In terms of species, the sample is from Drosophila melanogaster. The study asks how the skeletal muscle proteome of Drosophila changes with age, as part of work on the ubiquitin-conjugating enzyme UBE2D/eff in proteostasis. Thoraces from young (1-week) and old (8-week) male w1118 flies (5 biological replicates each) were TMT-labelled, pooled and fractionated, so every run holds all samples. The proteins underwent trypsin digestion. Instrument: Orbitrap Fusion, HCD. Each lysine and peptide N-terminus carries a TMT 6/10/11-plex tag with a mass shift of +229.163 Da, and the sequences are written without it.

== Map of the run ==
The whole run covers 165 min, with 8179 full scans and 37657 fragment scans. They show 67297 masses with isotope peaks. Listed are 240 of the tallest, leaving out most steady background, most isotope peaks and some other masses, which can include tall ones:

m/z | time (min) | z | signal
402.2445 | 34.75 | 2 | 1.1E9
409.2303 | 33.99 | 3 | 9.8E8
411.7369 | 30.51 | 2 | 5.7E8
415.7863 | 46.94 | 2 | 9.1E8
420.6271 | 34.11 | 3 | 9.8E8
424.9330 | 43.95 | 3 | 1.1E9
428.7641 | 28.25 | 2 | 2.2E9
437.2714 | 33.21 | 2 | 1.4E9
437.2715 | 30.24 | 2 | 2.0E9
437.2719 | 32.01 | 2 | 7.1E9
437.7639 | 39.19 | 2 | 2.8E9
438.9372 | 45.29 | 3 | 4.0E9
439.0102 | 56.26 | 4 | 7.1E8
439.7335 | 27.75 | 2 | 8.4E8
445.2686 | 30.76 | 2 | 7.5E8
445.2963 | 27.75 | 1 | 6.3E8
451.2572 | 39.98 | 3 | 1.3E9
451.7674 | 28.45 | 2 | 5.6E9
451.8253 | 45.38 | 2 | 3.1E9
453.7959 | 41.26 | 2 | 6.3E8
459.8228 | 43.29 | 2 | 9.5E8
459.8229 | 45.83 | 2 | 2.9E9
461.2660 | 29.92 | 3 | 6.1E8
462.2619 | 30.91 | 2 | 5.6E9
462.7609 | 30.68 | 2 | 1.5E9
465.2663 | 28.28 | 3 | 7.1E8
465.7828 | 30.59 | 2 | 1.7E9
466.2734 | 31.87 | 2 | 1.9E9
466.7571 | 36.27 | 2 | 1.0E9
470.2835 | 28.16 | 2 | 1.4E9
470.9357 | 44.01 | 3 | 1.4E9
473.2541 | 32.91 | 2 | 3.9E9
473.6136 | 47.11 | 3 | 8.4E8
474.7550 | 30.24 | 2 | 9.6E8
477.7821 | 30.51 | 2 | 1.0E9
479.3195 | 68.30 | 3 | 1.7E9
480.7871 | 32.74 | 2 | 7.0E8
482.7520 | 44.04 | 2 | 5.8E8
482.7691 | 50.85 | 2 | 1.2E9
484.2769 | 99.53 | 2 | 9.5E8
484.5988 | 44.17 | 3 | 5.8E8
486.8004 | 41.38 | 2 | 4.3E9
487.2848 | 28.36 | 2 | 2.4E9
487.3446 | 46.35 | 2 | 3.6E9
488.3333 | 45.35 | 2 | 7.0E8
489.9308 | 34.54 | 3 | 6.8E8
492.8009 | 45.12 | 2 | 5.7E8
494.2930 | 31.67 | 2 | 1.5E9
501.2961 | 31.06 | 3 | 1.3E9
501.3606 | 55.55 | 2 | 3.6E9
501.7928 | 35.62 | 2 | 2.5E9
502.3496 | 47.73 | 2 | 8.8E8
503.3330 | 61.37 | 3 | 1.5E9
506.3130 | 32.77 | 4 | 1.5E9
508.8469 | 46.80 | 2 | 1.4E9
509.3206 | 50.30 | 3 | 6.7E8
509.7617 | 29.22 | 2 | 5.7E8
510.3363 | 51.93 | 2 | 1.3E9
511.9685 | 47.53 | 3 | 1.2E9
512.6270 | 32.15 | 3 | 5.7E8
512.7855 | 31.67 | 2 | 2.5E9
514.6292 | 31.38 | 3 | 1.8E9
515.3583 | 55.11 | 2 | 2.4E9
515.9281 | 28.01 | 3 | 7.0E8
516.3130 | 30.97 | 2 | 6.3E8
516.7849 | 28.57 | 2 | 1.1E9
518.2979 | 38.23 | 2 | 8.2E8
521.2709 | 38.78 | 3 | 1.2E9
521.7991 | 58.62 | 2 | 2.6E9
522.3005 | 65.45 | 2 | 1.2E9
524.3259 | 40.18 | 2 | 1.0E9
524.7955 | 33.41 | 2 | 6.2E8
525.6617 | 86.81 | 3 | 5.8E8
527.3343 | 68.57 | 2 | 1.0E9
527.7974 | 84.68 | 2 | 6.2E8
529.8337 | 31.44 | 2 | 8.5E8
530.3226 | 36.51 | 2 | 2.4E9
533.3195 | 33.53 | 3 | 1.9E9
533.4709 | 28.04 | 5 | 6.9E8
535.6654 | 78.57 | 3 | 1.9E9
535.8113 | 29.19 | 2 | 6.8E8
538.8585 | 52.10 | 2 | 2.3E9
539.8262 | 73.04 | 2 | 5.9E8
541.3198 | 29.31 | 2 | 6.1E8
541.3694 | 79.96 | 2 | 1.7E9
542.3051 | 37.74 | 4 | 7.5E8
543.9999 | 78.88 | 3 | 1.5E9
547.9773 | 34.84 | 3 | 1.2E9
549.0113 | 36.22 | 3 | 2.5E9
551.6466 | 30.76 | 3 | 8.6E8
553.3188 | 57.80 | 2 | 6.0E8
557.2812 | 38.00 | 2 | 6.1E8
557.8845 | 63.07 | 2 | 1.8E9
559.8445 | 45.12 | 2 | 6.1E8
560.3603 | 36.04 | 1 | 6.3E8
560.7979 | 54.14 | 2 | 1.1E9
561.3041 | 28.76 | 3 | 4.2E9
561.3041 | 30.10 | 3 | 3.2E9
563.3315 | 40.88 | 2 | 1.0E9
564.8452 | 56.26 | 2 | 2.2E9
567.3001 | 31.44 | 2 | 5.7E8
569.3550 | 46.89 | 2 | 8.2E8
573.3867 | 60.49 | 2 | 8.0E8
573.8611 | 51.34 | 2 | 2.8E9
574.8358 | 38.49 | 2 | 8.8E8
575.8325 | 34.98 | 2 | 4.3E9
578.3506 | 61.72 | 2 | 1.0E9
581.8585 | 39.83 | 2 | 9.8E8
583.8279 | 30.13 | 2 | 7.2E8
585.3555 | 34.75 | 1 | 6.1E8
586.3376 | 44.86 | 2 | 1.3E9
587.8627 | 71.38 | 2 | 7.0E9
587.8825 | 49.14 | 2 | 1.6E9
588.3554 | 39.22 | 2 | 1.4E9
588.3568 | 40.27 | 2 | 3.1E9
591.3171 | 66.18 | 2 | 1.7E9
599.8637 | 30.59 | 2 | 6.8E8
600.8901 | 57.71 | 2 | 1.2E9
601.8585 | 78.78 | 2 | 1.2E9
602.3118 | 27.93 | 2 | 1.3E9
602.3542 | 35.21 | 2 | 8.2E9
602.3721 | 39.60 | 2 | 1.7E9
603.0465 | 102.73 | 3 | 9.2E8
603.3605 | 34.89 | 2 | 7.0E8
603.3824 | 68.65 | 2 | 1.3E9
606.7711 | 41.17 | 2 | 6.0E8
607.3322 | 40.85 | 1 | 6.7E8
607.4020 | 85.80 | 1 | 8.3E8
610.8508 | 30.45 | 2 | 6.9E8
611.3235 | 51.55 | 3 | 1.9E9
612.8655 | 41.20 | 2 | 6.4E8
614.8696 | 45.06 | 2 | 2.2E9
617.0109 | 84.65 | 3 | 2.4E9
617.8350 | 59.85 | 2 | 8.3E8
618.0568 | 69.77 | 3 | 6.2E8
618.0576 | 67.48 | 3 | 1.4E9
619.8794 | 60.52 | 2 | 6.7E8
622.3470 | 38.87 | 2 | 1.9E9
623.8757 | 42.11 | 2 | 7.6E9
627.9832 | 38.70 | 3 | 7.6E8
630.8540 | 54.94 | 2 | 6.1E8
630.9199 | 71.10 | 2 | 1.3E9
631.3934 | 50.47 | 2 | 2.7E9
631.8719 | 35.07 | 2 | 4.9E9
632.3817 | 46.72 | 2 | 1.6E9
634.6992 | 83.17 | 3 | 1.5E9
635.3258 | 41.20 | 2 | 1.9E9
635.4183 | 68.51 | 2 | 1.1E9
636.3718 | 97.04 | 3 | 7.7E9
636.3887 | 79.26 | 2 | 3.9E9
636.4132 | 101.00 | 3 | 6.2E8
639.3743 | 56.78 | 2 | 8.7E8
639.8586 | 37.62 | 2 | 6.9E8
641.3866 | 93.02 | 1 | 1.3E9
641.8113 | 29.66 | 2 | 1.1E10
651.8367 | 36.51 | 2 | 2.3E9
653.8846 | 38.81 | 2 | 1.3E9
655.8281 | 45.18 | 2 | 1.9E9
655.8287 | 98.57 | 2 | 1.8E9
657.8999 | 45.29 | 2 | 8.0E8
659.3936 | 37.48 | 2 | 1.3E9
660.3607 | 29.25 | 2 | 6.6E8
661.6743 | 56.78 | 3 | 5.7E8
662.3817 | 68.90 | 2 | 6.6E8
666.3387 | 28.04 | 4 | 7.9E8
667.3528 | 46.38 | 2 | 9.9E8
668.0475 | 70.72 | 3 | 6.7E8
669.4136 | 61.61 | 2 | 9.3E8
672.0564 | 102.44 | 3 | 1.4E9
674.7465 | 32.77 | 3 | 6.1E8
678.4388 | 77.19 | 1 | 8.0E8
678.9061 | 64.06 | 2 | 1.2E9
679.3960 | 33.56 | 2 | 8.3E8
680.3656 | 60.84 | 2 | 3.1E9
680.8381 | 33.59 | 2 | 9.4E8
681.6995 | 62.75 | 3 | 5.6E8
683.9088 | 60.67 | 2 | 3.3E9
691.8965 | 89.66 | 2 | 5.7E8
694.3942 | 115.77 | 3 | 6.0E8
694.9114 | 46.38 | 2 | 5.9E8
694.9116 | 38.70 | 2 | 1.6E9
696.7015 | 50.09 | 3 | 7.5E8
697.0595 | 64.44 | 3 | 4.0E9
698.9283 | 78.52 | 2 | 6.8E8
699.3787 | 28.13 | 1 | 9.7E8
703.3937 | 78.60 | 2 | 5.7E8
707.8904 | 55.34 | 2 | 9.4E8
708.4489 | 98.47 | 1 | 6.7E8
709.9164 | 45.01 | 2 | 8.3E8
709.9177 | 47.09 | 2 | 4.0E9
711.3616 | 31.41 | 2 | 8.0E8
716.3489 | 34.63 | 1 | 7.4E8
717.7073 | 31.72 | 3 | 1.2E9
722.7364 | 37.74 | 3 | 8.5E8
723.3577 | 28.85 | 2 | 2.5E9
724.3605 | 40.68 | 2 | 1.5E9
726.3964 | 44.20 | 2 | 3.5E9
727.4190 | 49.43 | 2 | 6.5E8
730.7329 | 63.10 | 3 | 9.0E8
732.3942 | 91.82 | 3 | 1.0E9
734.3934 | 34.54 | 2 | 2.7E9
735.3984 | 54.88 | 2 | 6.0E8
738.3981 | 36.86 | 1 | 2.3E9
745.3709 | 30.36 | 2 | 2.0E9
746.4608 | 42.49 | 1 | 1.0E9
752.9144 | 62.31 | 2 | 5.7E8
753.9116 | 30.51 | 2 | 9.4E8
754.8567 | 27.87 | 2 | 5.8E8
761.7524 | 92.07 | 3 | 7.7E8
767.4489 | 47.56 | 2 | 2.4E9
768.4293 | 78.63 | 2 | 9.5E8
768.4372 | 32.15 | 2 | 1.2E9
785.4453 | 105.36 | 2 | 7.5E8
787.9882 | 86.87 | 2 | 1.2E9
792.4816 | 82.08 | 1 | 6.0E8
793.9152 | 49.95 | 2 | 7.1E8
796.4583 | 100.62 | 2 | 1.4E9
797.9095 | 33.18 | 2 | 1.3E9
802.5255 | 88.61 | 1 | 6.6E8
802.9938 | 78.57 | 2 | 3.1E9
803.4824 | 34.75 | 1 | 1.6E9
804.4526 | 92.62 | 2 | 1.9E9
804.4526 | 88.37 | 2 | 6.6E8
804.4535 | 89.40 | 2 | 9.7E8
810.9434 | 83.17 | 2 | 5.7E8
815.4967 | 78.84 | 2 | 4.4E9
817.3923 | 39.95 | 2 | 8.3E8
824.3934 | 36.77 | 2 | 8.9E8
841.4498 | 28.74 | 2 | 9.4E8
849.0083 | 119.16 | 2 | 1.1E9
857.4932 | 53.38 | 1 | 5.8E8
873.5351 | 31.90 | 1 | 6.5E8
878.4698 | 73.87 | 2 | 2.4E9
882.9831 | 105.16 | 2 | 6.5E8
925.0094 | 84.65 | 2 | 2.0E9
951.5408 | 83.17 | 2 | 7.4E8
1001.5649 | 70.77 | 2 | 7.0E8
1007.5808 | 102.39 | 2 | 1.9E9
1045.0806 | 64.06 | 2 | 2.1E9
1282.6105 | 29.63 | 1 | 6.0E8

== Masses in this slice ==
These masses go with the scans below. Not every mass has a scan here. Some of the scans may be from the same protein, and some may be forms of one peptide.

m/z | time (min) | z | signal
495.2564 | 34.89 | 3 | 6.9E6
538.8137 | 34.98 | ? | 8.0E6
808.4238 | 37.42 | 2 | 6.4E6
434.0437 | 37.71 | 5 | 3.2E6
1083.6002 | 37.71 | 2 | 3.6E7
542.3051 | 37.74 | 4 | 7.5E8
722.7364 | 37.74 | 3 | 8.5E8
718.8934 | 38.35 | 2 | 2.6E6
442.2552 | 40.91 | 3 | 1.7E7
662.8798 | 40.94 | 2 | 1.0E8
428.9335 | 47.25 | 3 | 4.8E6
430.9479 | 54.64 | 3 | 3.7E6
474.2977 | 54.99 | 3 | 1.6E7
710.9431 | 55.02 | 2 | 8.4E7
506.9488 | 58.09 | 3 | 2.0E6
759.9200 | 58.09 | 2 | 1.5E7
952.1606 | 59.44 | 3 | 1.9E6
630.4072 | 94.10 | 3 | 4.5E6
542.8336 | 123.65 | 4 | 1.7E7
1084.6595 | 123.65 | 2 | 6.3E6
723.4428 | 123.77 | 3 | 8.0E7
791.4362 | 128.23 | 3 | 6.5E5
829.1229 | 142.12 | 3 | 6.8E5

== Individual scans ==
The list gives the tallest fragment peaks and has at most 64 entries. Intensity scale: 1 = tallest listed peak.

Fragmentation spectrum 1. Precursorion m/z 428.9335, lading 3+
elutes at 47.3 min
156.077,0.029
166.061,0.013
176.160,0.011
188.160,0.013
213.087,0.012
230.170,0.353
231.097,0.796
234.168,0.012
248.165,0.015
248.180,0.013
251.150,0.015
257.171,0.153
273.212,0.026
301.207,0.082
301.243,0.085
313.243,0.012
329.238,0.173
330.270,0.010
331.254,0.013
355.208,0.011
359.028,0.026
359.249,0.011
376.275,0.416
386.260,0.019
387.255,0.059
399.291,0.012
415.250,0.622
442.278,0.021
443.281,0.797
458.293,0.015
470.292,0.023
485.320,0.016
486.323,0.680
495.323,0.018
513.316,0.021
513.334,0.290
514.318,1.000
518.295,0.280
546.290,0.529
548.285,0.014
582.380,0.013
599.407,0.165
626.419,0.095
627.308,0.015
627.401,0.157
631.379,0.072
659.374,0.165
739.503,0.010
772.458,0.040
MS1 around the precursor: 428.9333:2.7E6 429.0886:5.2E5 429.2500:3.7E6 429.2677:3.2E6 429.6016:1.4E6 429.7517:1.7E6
Top candidate: ANMILHK (0.99)
Source protein: Unconventional myosin ID (Myo31DF, Q23978)
Peak labels:
376.275: y1
513.334: y2
257.171: y2++
626.419: y3
739.503: y4
301.207: b1
415.250: b2
546.290: b3
659.374: b4
772.458: b5
359.249: y1-NH3
495.323: y2-H2O
273.212: a1
387.255: a2
518.295: a3
631.379: a4
230.170: intact tag

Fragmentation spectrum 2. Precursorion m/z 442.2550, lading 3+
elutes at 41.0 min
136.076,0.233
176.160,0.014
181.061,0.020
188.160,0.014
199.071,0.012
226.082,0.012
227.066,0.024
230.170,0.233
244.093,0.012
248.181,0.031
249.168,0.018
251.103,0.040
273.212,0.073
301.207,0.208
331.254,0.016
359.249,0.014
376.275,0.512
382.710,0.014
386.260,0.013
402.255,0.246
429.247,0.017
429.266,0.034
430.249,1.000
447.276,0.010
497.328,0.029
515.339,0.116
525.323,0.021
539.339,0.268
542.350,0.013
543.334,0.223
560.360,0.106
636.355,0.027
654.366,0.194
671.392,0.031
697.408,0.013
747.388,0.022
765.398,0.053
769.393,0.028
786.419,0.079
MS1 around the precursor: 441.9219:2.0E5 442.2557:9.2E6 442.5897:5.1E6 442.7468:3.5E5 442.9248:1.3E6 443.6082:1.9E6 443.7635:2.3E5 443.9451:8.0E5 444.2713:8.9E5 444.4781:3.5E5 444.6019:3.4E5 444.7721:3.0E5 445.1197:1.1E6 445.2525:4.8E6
Top candidate: AEIQDYK (0.99)
Source protein: Transferrin 2 (Tsf2, Q9VTZ5)
Peak labels:
376.275: y1
539.339: y2
654.366: y3
301.207: b1
430.249: b2
543.334: b3
671.392: b4
786.419: b5
359.249: y1-NH3
636.355: y3-H2O
765.398: y4-NH3
382.710: y4-H2O++
525.323: b3-H2O
769.393: b5-NH3
273.212: a1
402.255: a2
515.339: a3
244.093: int(QD)
136.076: immonium Y
230.170: intact tag

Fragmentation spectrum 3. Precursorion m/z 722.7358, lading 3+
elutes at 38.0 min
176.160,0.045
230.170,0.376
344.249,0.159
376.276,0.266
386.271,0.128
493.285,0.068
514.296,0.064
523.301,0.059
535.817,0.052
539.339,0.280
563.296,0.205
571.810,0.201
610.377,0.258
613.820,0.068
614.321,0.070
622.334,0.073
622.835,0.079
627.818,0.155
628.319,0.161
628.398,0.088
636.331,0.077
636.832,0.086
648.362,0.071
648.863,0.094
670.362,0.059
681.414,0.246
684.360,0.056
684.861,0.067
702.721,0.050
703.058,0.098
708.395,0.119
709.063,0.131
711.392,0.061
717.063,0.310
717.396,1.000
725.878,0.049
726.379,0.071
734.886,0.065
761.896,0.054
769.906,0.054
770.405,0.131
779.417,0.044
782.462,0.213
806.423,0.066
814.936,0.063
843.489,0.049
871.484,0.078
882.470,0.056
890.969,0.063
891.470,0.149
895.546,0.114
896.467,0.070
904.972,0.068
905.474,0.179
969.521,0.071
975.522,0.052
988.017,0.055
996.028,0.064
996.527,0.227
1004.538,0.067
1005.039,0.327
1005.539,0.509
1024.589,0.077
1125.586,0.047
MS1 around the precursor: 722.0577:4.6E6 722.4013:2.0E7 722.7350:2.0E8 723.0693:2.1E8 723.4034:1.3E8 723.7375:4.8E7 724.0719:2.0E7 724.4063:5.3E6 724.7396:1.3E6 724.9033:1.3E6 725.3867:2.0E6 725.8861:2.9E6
Top candidate: RLENERDELTAAYK (0.99)
Source protein: Paramyosin, long form (Prm, P35415)
Peak labels:
376.276: y1
539.339: y2
610.377: y3
681.414: y4
782.462: y5
895.546: y6
1024.589: y7
648.362: y9++
769.906: y11++
890.969: y13++
386.271: b1
628.398: b3
871.484: b5
514.296: b6++
571.810: b7++
636.331: b8++
1125.586: b7-NH3
563.296: b7-NH3++
627.818: b8-NH3++
684.360: b9-NH3++
734.886: b10-NH3++
770.405: b11-NH3++
843.489: a5
717.063: precursor-NH3+++
230.170: intact tag
628.319: b8-NH3++ isotope
636.832: b8++ isotope
648.863: y9++ isotope
684.861: b9-NH3++ isotope

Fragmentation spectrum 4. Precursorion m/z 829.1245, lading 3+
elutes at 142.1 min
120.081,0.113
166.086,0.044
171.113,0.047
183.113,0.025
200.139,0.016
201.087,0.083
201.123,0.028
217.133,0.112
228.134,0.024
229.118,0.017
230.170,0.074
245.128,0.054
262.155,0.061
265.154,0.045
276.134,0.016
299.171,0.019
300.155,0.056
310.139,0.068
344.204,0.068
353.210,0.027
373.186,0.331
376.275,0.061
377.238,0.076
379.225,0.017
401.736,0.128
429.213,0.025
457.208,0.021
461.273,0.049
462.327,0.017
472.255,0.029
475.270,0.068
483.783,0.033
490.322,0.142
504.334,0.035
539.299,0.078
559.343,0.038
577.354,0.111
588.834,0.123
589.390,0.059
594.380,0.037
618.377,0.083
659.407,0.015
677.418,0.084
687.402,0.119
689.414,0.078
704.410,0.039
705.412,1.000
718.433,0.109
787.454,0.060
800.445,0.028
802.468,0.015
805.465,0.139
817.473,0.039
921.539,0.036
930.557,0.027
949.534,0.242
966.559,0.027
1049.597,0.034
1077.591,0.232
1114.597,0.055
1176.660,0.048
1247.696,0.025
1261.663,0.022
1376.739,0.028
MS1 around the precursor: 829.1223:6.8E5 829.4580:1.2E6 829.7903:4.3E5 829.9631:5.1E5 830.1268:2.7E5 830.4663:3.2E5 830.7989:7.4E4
Top candidate: FLVESPPDFFFLQANQK (0.99)
Source protein: Uncharacterized protein (Dmel\CG14907, Q9VER7)
Peak labels:
376.275: y1
504.334: y2
618.377: y3
689.414: y4
817.473: y5
930.557: y6
377.238: b1
490.322: b2
589.390: b3
718.433: b4
805.465: b5
1114.597: b8
1261.663: b9
800.445: y5-NH3
787.454: b5-H2O
462.327: a2
310.139: int(PPD)
457.208: int(PPDF)
120.081: immonium F
230.170: intact tag

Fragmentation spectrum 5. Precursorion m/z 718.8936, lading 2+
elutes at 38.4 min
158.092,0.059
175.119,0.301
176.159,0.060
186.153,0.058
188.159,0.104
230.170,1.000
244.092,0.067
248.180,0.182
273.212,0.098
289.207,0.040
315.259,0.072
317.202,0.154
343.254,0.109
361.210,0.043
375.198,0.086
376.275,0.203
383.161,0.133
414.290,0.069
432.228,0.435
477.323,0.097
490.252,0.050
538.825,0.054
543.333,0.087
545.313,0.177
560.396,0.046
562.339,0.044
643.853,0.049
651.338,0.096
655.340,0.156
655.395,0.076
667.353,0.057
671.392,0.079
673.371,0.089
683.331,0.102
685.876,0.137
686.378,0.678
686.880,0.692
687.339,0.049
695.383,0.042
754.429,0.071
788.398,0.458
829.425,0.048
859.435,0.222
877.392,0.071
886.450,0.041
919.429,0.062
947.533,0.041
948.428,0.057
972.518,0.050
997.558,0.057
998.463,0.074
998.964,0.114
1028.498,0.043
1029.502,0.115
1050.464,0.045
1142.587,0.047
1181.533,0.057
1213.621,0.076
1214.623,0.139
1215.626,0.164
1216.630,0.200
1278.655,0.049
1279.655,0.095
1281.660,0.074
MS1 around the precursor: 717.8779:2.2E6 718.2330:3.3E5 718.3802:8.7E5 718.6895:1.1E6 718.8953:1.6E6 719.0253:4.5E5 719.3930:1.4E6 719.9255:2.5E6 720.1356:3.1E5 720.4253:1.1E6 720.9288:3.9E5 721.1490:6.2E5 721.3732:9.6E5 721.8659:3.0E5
Top candidate: MESNGEALK (0.90)
Source protein: Receptor-type guanylate cyclase Gyc76C (Gyc76C, Q7JQ32)
Peak labels:
376.275: y1
560.396: y3
947.533: y7
361.210: b1
490.252: b2
877.392: b6
948.428: b7
230.170: intact tag

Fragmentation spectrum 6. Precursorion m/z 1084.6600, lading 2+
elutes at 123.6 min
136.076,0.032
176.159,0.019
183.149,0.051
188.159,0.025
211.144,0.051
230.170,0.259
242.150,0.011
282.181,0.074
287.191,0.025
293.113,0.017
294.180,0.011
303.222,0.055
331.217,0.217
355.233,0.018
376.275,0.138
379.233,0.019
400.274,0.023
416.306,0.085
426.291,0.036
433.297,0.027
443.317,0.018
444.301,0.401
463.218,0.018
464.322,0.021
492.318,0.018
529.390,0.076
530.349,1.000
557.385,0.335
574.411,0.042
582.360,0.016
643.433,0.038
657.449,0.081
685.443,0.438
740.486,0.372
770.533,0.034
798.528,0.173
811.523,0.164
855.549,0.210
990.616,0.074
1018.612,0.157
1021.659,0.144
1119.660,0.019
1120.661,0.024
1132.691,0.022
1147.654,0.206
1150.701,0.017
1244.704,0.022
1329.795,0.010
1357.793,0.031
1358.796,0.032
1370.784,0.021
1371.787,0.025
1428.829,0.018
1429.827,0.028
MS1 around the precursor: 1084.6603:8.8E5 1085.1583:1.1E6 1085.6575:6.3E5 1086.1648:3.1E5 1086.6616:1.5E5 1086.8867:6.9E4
Top candidate: TLIQLGYEPIAPLPGK (0.99)
Source protein: LD43650p (Mtch, Q9V3Y4)
Peak labels:
376.275: y1
433.297: y2
530.349: y3
643.433: y4
740.486: y5
811.523: y6
1021.659: y8
1150.701: y9
1370.784: y11
331.217: b1
444.301: b2
557.385: b3
685.443: b4
798.528: b5
855.549: b6
1018.612: b7
1147.654: b8
1244.704: b9
1357.793: b10
1428.829: b11
1132.691: y9-H2O
426.291: b2-H2O
303.222: a1
416.306: a2
529.390: a3
657.449: a4
770.533: a5
990.616: a7
1119.660: a8
1329.795: a10
183.149: int(PI-CO)
211.144: int(PI)
242.150: int(IQ)
282.181: int(PIA)
293.113: int(YE)
355.233: int(LIQ)
379.233: int(PIAP)
463.218: int(LGYE)
492.318: int(PIAPL)
136.076: immonium Y
230.170: intact tag
1120.661: a8 isotope
1358.796: b10 isotope
1371.787: y11 isotope
1429.827: b11 isotope

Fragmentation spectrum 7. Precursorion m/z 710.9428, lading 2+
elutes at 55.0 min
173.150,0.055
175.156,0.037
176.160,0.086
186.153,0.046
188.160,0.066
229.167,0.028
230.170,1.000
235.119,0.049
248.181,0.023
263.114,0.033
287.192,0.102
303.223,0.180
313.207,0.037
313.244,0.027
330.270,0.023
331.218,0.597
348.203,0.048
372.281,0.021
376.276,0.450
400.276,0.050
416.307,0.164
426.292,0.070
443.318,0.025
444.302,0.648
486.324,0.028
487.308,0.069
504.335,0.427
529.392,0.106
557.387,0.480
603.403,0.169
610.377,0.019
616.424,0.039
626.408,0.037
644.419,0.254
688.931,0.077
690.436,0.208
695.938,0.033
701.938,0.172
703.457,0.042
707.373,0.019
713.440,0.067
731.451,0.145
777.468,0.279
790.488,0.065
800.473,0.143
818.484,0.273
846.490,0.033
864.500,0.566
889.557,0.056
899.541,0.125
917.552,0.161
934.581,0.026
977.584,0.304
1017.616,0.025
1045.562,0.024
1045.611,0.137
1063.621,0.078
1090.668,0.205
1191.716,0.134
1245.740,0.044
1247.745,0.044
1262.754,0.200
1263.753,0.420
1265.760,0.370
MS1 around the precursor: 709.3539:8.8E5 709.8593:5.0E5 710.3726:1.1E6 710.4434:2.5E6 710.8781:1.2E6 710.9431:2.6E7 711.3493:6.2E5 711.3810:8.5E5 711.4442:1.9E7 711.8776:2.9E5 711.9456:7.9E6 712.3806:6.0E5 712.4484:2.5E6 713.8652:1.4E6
Top candidate: TLLSSSVQK (0.99)
Source protein: Eukaryotic translation initiation factor 4G1, isoform B (eIF4G1, A8DZ29)
Peak labels:
376.276: y1
504.335: y2
603.403: y3
690.436: y4
777.468: y5
864.500: y6
977.584: y7
1090.668: y8
331.218: b1
444.302: b2
557.387: b3
644.419: b4
731.451: b5
818.484: b6
917.552: b7
1045.611: b8
486.324: y2-H2O
487.308: y2-NH3
846.490: y6-H2O
426.292: b2-H2O
626.408: b4-H2O
713.440: b5-H2O
800.473: b6-H2O
899.541: b7-H2O
303.223: a1
416.307: a2
529.392: a3
616.424: a4
703.457: a5
790.488: a6
889.557: a7
1017.616: a8
701.938: precursor-H2O++
230.170: intact tag

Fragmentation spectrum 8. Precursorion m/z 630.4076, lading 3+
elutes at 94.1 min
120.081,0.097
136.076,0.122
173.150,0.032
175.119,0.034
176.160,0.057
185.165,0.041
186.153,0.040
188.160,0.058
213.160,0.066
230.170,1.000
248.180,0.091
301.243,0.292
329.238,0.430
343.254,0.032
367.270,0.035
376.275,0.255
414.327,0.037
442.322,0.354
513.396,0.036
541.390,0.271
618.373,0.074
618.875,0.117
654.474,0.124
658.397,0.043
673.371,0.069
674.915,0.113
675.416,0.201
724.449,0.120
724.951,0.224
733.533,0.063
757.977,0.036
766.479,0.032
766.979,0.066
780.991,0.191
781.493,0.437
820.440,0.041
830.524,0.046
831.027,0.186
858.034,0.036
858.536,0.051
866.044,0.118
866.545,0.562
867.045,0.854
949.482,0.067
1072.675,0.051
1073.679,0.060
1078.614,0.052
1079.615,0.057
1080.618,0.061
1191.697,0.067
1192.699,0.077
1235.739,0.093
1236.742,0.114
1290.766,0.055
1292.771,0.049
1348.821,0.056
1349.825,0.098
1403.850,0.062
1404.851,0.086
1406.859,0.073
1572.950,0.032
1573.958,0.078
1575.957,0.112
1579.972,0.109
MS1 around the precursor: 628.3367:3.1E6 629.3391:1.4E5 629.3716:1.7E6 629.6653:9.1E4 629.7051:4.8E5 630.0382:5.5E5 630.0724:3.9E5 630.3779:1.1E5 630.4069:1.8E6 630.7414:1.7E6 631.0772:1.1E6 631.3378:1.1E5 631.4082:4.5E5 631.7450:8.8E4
Top candidate: no confident match

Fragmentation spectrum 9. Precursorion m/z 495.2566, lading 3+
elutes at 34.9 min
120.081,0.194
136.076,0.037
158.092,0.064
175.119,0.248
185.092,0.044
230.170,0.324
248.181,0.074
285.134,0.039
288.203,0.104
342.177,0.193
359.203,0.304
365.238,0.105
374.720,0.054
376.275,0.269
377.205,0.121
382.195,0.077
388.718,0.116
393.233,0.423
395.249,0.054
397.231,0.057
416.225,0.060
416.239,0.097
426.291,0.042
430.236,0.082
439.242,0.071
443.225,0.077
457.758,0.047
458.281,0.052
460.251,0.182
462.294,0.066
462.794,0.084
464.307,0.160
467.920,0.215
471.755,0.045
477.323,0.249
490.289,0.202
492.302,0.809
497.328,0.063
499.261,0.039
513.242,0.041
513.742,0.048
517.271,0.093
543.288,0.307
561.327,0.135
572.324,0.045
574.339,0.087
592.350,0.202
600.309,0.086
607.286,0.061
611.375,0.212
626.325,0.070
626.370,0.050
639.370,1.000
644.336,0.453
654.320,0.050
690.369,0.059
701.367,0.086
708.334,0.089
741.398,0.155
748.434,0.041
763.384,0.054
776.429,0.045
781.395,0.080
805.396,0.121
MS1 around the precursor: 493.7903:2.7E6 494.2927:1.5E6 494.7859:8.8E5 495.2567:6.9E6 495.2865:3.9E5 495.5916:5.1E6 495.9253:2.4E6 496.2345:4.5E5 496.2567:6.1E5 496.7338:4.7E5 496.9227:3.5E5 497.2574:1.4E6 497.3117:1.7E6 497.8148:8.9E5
Top candidate: YVFHTM(+15.99)TPSR (0.99)
Source protein: Integrin alpha-PS2 (if, P12080)
Peak labels:
175.119: y1
359.203: y3
460.251: y4
607.286: y5
708.334: y6
393.233: b1
492.302: b2
639.370: b3
776.429: b4
388.718: b4++
439.242: b5++
158.092: y1-NH3
342.177: y3-NH3
443.225: y4-NH3
543.288: y5-CH4SO
644.336: y6-CH4SO
781.395: y7-CH4SO
430.236: b5-H2O++
365.238: a1
464.307: a2
611.375: a3
748.434: a4
185.092: int(PS)
285.134: int(FH)
120.081: immonium F
136.076: immonium Y
230.170: intact tag

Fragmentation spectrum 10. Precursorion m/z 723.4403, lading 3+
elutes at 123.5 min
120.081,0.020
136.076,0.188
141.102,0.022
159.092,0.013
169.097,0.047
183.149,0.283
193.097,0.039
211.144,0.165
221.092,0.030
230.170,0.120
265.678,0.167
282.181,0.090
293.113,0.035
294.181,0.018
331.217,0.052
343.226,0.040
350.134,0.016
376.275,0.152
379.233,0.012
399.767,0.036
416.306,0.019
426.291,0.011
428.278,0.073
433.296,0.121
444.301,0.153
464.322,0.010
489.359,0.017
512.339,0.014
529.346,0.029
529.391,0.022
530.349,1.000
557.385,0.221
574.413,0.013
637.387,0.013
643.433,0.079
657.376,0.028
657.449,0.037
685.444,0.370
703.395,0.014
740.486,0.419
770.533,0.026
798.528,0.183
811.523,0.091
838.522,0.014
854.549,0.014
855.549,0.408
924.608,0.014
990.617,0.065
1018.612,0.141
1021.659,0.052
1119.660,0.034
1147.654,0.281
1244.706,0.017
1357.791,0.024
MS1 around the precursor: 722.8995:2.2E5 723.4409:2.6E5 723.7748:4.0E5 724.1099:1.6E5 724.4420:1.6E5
The same neutral mass as scan 6, in a different charge state and at about the same time. Recurring here: that scan's b10, y1, y2, y3, y4, y5, y6 and y8.
Top candidate: TLIQLGYEPIAPLPGK (0.99)
Source protein: LD43650p (Mtch, Q9V3Y4)
Peak labels:
376.275: y1
433.296: y2
530.349: y3
265.678: y3++
643.433: y4
740.486: y5
811.523: y6
924.608: y7
1021.659: y8
331.217: b1
444.301: b2
557.385: b3
685.444: b4
798.528: b5
855.549: b6
1018.612: b7
1147.654: b8
1244.706: b9
1357.791: b10
512.339: y3-H2O
426.291: b2-H2O
838.522: b6-NH3
416.306: a2
529.391: a3
657.449: a4
770.533: a5
990.617: a7
1119.660: a8
141.102: int(AP-CO)
169.097: int(AP)
183.149: int(PI-CO)
193.097: int(GY-CO)
211.144: int(PI)
221.092: int(GY)
282.181: int(PIA)
293.113: int(YE)
350.134: int(GYE)
379.233: int(PIAP)
136.076: immonium Y
230.170: intact tag

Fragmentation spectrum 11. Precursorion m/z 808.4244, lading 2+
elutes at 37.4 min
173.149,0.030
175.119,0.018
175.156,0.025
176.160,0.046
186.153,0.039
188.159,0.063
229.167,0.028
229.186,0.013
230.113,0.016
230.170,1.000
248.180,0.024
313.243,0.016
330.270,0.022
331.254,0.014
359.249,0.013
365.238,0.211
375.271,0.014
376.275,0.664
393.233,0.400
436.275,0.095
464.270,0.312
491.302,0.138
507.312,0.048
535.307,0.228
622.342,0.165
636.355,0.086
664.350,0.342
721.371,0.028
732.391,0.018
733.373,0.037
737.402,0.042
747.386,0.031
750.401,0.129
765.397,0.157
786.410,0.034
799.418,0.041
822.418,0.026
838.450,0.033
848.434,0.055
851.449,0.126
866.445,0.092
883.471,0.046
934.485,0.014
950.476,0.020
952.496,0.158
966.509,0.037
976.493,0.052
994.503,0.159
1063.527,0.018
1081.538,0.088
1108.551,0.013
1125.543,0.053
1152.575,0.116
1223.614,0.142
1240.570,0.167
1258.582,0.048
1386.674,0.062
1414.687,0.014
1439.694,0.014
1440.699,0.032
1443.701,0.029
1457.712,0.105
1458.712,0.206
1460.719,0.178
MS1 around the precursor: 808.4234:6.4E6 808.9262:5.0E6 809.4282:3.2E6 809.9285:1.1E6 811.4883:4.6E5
Top candidate: YAAETTQMDK (0.99)
Source protein: Chascon, isoform D (chas, X2JE77)
Peak labels:
376.275: y1
491.302: y2
622.342: y3
750.401: y4
851.449: y5
952.496: y6
1081.538: y7
1152.575: y8
1223.614: y9
393.233: b1
464.270: b2
535.307: b3
664.350: b4
765.397: b5
866.445: b6
994.503: b7
1125.543: b8
1240.570: b9
359.249: y1-NH3
732.391: y4-H2O
733.373: y4-NH3
934.485: y6-H2O
1063.527: y7-H2O
747.386: b5-H2O
848.434: b6-H2O
976.493: b7-H2O
365.238: a1
436.275: a2
507.312: a3
636.355: a4
737.402: a5
838.450: a6
966.509: a7
799.418: precursor-H2O++
230.113: int(TQ)
230.170: intact tag

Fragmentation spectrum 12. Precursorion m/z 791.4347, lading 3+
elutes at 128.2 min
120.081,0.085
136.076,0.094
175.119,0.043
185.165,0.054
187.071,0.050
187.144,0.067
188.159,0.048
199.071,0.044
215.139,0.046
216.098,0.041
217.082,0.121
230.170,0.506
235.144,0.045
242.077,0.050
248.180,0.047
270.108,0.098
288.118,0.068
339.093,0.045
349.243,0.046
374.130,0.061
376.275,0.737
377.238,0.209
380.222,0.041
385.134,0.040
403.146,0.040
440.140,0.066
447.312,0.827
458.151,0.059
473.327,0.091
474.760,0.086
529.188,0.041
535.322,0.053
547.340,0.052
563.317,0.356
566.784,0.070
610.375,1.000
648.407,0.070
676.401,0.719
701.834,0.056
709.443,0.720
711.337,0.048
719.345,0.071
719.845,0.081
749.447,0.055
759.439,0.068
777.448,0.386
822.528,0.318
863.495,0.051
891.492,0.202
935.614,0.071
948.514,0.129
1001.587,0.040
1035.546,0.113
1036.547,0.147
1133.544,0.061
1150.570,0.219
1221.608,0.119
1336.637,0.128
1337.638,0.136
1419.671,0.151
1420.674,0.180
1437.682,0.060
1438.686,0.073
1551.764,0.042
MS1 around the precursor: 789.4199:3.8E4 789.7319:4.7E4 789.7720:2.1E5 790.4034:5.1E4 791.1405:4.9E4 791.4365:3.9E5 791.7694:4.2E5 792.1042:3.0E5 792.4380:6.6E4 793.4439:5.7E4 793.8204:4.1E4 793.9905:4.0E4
Top candidate: FWITNGSDADTLIVYAK (0.99)
Source protein: Isovaleryl-CoA dehydrogenase, mitochondrial (Ivd, Q9VSL9)
Peak labels:
376.275: y1
447.312: y2
610.375: y3
709.443: y4
822.528: y5
935.614: y6
377.238: b1
563.317: b2
676.401: b3
777.448: b4
891.492: b5
948.514: b6
1035.546: b7
1150.570: b8
1221.608: b9
1336.637: b10
1437.682: b11
759.439: b4-H2O
1133.544: b8-NH3
1419.671: b11-H2O
349.243: a1
535.322: a2
648.407: a3
863.495: a5
187.071: int(DA)
187.144: int(IT-CO)
199.071: int(DT-H2O)
215.139: int(IT)
216.098: int(TN)
217.082: int(DT)
270.108: int(ADT-H2O)
288.118: int(ADT)
374.130: int(NGSD)
403.146: int(DADT)
120.081: immonium F
136.076: immonium Y
230.170: intact tag
1036.547: b7 isotope
1337.638: b10 isotope
1420.674: b11-H2O isotope
1438.686: b11 isotope

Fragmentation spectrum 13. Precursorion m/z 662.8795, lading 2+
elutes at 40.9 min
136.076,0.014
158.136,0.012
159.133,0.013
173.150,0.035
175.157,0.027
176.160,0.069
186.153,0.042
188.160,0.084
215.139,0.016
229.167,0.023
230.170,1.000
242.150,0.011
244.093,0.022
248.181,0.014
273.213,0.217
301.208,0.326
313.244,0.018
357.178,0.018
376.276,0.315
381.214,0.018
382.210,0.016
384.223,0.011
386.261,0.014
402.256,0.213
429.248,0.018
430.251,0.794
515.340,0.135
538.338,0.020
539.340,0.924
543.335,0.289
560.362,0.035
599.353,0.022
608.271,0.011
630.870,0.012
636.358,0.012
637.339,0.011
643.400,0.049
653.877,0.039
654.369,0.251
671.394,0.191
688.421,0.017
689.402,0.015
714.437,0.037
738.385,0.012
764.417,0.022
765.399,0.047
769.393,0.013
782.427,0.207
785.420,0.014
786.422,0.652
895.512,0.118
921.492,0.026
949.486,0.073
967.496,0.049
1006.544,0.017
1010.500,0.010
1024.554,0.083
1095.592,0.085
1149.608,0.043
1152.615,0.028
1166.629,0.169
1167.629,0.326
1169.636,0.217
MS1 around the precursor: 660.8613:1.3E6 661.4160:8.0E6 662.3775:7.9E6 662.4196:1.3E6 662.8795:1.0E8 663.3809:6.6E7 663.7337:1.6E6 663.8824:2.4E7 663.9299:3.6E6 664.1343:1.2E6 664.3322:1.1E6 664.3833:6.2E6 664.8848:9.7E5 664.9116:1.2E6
The same neutral mass as scan 2, at another charge and at about the same time. Recurring here: that scan's b1, b2, b3, b4, b5, y1, y2 and y3.
Top candidate: AEIQDYK (0.99)
Source protein: Transferrin 2 (Tsf2, Q9VTZ5)
Peak labels:
376.276: y1
539.340: y2
654.369: y3
782.427: y4
895.512: y5
1024.554: y6
301.208: b1
430.251: b2
543.335: b3
671.394: b4
786.422: b5
949.486: b6
636.358: y3-H2O
637.339: y3-NH3
764.417: y4-H2O
765.399: y4-NH3
1006.544: y6-H2O
769.393: b5-NH3
273.213: a1
402.256: a2
515.340: a3
643.400: a4
921.492: a6
653.877: precursor-H2O++
242.150: int(IQ)
244.093: int(QD)
357.178: int(IQD)
136.076: immonium Y
230.170: intact tag

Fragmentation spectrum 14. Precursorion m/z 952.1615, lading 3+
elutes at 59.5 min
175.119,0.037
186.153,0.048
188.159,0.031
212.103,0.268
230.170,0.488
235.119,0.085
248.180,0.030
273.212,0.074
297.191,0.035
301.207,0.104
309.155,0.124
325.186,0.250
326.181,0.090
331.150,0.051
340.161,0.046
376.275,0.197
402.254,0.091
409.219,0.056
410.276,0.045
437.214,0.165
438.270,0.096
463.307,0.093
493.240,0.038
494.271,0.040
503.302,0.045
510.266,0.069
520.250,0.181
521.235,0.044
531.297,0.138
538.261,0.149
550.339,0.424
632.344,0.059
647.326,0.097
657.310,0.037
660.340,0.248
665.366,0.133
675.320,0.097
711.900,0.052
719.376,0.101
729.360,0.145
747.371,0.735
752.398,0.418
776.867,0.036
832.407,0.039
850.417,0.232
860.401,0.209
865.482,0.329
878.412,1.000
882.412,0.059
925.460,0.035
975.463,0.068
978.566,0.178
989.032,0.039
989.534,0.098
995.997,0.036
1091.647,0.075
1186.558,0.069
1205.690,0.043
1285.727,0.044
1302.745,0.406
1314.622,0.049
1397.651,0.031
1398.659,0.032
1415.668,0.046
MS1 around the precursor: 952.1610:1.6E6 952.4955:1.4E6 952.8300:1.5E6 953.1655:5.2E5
Top candidate: ATEESMPPNQTHPNLLISDSSK (0.99)
Source protein: Eukaryotic translation initiation factor 4G1, isoform B (eIF4G1, A8DZ29)
Peak labels:
376.275: y1
463.307: y2
550.339: y3
665.366: y4
752.398: y5
865.482: y6
978.566: y7
1091.647: y8
1205.690: y9
1302.745: y10
989.032: y16++
301.207: b1
402.254: b2
531.297: b3
660.340: b4
747.371: b5
878.412: b6
975.463: b7
1186.558: b9
1314.622: b10
1415.668: b11
776.867: b12++
882.412: b14++
1285.727: y10-NH3
729.360: b5-H2O
860.401: b6-H2O
1397.651: b11-H2O
273.212: a1
503.302: a3
632.344: a4
719.376: a5
850.417: a6
212.103: int(PN)
235.119: int(HP)
309.155: int(PPN)
325.186: int(PNL)
340.161: int(PNQ)
437.214: int(PPNQ)
438.270: int(PNLL)
538.261: int(PPNQT)
675.320: int(PPNQTH)
230.170: intact tag
1398.659: b11-H2O isotope

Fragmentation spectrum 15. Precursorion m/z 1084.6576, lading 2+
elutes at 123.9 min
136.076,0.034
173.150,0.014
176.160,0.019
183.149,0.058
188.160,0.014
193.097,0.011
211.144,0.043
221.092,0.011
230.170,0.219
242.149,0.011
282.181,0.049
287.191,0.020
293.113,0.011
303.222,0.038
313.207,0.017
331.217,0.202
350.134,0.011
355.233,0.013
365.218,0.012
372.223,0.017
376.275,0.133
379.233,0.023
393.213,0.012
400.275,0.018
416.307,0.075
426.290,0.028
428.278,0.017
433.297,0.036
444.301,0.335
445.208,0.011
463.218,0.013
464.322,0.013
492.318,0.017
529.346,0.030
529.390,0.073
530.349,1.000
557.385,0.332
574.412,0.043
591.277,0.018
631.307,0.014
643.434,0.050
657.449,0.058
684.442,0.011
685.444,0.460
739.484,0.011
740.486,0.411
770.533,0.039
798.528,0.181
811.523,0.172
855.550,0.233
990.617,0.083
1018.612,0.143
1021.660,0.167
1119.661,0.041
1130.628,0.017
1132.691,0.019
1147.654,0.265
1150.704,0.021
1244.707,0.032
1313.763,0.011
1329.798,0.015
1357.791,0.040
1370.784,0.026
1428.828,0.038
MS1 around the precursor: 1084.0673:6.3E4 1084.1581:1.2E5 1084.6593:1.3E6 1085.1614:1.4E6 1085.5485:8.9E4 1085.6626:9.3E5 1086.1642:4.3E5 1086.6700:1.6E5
Same neutral mass as scan 10, at another charge and at about the same time. Shared peaks include scan 10's b10, y1, y2, y3, y4, y5, y6 and y8.
Top candidate: TLIQLGYEPIAPLPGK (0.99)
Source protein: LD43650p (Mtch, Q9V3Y4)
Peak labels:
376.275: y1
433.297: y2
530.349: y3
643.434: y4
740.486: y5
811.523: y6
1021.660: y8
1150.704: y9
1313.763: y10
1370.784: y11
331.217: b1
444.301: b2
557.385: b3
685.444: b4
798.528: b5
855.550: b6
1018.612: b7
1147.654: b8
1244.707: b9
1357.791: b10
1428.828: b11
1132.691: y9-H2O
426.290: b2-H2O
1130.628: b8-NH3
303.222: a1
416.307: a2
529.390: a3
657.449: a4
770.533: a5
990.617: a7
1119.661: a8
1329.798: a10
183.149: int(PI-CO)
193.097: int(GY-CO)
211.144: int(PI)
221.092: int(GY)
242.149: int(IQ)
282.181: int(PIA)
293.113: int(YE)
350.134: int(GYE)
355.233: int(LIQ)
365.218: int(PLPG)
379.233: int(PIAP)
463.218: int(LGYE)
492.318: int(PIAPL)
136.076: immonium Y
230.170: intact tag

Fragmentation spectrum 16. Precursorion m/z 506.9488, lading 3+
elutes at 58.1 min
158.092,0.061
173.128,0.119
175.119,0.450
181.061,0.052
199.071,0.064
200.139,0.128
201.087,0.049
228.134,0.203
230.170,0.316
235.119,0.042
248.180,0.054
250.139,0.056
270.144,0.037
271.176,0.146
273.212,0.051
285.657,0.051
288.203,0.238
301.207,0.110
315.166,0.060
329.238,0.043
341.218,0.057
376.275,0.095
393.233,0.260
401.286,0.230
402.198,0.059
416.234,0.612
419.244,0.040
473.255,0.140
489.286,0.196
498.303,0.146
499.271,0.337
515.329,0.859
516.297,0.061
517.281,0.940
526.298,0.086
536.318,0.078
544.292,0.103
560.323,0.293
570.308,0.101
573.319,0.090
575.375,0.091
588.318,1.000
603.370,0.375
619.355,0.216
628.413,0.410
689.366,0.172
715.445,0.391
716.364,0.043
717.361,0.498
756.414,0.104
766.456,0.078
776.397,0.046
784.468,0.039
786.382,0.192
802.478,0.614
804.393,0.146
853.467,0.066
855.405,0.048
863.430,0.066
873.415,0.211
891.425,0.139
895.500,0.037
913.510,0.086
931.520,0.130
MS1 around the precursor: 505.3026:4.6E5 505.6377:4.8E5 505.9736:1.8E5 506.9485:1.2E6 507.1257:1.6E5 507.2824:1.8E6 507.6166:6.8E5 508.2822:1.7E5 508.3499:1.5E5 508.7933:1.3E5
Top candidate: ADTAESSLNIIR (0.99)
Source protein: Paramyosin, long form (Prm, P35415)
Peak labels:
175.119: y1
288.203: y2
401.286: y3
515.329: y4
628.413: y5
715.445: y6
802.478: y7
931.520: y8
301.207: b1
416.234: b2
517.281: b3
588.318: b4
717.361: b5
804.393: b6
891.425: b7
158.092: y1-NH3
271.176: y2-NH3
498.303: y4-NH3
784.468: y7-H2O
393.233: y7-NH3++
913.510: y8-H2O
499.271: b3-H2O
570.308: b4-H2O
786.382: b6-H2O
873.415: b7-H2O
273.212: a1
489.286: a3
560.323: a4
689.366: a5
776.397: a6
863.430: a7
200.139: int(LN-CO)
201.087: int(AE)
228.134: int(LN)
315.166: int(SLN)
341.218: int(LNI)
402.198: int(SSLN)
230.170: intact tag

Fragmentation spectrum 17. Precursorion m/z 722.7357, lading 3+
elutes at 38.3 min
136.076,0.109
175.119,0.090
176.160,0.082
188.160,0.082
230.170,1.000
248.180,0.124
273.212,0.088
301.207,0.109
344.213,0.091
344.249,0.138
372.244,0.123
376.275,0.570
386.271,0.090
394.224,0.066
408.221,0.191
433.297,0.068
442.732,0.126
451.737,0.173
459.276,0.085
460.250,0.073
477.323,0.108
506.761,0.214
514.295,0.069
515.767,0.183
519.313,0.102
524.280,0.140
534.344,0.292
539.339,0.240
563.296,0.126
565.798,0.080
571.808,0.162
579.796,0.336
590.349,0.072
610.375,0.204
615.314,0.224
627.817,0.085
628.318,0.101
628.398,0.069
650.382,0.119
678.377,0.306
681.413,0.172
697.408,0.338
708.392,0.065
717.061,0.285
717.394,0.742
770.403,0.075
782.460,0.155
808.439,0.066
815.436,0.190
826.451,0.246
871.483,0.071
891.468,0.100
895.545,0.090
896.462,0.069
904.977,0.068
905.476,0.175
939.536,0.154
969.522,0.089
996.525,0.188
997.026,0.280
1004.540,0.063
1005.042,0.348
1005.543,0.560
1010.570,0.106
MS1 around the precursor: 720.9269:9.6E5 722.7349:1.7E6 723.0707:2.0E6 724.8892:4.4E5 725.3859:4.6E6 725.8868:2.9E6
Same precursor as scan 3 and at about the same time. The peaks in common include that scan's b6++, b7++, y1, y2, y3, y4, y5 and y6.
Top candidate: RLENERDELTAAYK (0.99)
Source protein: Paramyosin, long form (Prm, P35415)
Peak labels:
376.275: y1
539.339: y2
610.375: y3
681.413: y4
782.460: y5
895.545: y6
386.271: b1
628.398: b3
871.483: b5
514.295: b6++
571.808: b7++
563.296: b7-NH3++
627.817: b8-NH3++
770.403: b11-NH3++
717.061: precursor-NH3+++
136.076: immonium Y
230.170: intact tag
628.318: b8-NH3++ isotope

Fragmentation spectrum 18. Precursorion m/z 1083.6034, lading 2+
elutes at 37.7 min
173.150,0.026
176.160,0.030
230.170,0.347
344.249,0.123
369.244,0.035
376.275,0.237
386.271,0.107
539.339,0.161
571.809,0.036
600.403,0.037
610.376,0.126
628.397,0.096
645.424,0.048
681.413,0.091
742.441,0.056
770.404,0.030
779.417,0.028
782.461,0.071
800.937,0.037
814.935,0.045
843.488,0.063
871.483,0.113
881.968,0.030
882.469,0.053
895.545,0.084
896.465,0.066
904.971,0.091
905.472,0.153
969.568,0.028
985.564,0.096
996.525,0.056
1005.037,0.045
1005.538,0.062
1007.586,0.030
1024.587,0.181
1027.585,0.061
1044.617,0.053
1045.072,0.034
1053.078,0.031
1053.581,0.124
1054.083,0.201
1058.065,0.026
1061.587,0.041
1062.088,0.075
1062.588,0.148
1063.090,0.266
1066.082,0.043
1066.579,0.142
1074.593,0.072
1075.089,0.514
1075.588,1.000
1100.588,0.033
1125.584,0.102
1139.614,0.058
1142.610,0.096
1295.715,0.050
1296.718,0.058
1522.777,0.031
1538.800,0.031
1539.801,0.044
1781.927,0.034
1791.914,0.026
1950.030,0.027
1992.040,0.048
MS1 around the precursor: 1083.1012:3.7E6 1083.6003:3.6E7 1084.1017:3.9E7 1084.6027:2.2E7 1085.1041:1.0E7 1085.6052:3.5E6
Same neutral mass as scan 3, at another charge and at about the same time. Shared peaks include that scan's b7++, y1, y2, y3, y4, y5, y6 and y7.
Top candidate: RLENERDELTAAYK (0.99)
Source protein: Paramyosin, long form (Prm, P35415)
Peak labels:
376.275: y1
539.339: y2
610.376: y3
681.413: y4
782.461: y5
895.545: y6
1024.587: y7
1139.614: y8
1295.715: y9
1538.800: y11
386.271: b1
628.397: b3
742.441: b4
871.483: b5
1027.585: b6
1142.610: b7
571.809: b7++
881.968: y13-H2O++
1125.584: b7-NH3
1539.801: b11-NH3
770.404: b11-NH3++
600.403: a3
843.488: a5
1074.593: precursor-H2O++
1075.089: precursor-NH3++
230.170: intact tag
882.469: y13-H2O++ isotope
1075.588: precursor-NH3++ isotope
1296.718: y9 isotope

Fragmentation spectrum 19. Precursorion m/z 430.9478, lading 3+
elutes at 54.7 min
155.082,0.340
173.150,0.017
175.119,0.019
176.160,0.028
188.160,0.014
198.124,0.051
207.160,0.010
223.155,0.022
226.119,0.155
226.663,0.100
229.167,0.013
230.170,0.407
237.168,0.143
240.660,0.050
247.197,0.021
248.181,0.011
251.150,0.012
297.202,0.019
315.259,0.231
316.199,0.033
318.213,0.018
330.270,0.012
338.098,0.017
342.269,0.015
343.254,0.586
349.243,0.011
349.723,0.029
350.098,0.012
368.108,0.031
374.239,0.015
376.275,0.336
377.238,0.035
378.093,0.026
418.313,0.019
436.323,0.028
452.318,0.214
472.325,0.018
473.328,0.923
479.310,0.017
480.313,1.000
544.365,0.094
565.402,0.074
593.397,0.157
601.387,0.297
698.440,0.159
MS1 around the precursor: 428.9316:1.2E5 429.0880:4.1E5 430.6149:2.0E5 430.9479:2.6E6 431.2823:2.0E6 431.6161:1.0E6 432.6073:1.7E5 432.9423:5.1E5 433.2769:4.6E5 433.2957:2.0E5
Top candidate: IHIPGAPK (0.99)
Source protein: FI16627p1 (CG30395-RB, H0RNM6)
Peak labels:
376.275: y1
473.328: y2
237.168: y2++
544.365: y3
601.387: y4
698.440: y5
349.723: y5++
343.254: b1
480.313: b2
240.660: b2++
593.397: b3
297.202: b3++
374.239: b5++
315.259: a1
452.318: a2
565.402: a3
155.082: int(PG)
223.155: int(HI-CO)
226.119: int(PGA)
251.150: int(HI)
230.170: intact tag

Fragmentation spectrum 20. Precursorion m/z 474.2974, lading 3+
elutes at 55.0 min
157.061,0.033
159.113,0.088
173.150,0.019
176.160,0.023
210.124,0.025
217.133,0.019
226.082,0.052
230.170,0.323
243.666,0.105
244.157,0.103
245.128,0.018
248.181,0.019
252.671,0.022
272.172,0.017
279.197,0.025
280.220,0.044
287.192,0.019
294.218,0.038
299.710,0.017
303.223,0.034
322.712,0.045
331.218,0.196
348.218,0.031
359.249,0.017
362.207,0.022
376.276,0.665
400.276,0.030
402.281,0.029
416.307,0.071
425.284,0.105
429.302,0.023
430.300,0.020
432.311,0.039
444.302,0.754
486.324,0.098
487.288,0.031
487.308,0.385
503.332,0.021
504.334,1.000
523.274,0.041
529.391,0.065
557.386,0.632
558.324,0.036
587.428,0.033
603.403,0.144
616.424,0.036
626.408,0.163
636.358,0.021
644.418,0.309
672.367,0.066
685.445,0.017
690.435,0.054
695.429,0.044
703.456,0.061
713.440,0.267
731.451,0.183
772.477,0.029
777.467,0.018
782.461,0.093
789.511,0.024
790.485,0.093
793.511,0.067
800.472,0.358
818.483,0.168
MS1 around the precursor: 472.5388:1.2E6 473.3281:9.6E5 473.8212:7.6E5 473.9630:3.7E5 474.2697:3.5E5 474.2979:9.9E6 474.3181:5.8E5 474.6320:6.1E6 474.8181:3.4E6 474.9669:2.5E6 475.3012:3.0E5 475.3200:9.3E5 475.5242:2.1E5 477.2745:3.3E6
The same neutral mass as scan 7, in a different charge state and at about the same time. Recurring here: that scan's b4, b5, b6, y1, y2, y3, y4 and y5.
Top candidate: TLLSSSVQK (0.99)
Source protein: Eukaryotic translation initiation factor 4G1, isoform B (eIF4G1, A8DZ29)
Peak labels:
376.276: y1
504.334: y2
252.671: y2++
603.403: y3
690.435: y4
777.467: y5
331.218: b1
444.302: b2
557.386: b3
644.418: b4
731.451: b5
818.483: b6
359.249: y1-NH3
486.324: y2-H2O
487.308: y2-NH3
244.157: y2-NH3++
626.408: b4-H2O
713.440: b5-H2O
800.472: b6-H2O
303.223: a1
416.307: a2
529.391: a3
616.424: a4
703.456: a5
790.485: a6
230.170: intact tag

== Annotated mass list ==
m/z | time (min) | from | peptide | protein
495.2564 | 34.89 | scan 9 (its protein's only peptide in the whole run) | YVFHTM(+15.99)TPSR | if (rests on one peptide)
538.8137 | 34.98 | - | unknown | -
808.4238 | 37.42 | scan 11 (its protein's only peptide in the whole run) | YAAETTQMDK | chas (rests on one peptide)
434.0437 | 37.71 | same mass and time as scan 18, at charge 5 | RLENERDELTAAYK | Prm
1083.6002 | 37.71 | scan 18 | RLENERDELTAAYK | Prm
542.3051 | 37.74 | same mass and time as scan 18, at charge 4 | RLENERDELTAAYK | Prm
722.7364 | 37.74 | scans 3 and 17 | RLENERDELTAAYK | Prm
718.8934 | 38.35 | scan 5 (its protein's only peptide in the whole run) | MESNGEALK | Gyc76C (rests on one peptide)
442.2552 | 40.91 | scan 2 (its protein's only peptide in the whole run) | AEIQDYK | Tsf2 (rests on one peptide)
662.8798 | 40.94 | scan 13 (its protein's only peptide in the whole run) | AEIQDYK | Tsf2 (rests on one peptide)
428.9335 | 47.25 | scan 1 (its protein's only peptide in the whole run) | ANMILHK | Myo31DF (rests on one peptide)
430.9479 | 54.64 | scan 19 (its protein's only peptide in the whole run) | IHIPGAPK | FI16627p1 (H0RNM6) (rests on one peptide)
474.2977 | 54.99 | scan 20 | TLLSSSVQK | eIF4G1
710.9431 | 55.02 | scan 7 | TLLSSSVQK | eIF4G1
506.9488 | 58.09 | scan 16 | ADTAESSLNIIR | Prm
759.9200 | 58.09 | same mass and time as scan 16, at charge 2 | ADTAESSLNIIR | Prm
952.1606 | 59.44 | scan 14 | ATEESMPPNQTHPNLLISDSSK | eIF4G1
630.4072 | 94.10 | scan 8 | unknown | -
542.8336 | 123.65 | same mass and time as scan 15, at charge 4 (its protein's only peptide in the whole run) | TLIQLGYEPIAPLPGK | Mtch (rests on one peptide)
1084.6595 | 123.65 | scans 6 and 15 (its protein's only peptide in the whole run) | TLIQLGYEPIAPLPGK | Mtch (rests on one peptide)
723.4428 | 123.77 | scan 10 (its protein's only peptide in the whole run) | TLIQLGYEPIAPLPGK | Mtch (rests on one peptide)
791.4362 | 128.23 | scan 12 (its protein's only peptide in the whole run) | FWITNGSDADTLIVYAK | Ivd (rests on one peptide)
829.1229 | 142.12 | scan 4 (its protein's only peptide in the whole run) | FLVESPPDFFFLQANQK | Uncharacterized protein (Q9VER7) (rests on one peptide)

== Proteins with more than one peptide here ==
- Scans 3, 16, 17 and 18: 2 peptides of Paramyosin, long form (Prm, P35415). These scans cover residues 461-474 and 840-851 of its 879 residues.
- Scans 7, 14 and 20: 2 peptides of Eukaryotic translation initiation factor 4G1, isoform B (eIF4G1, A8DZ29). These scans cover residues 626-647 and 1484-1492 of its 1919 residues.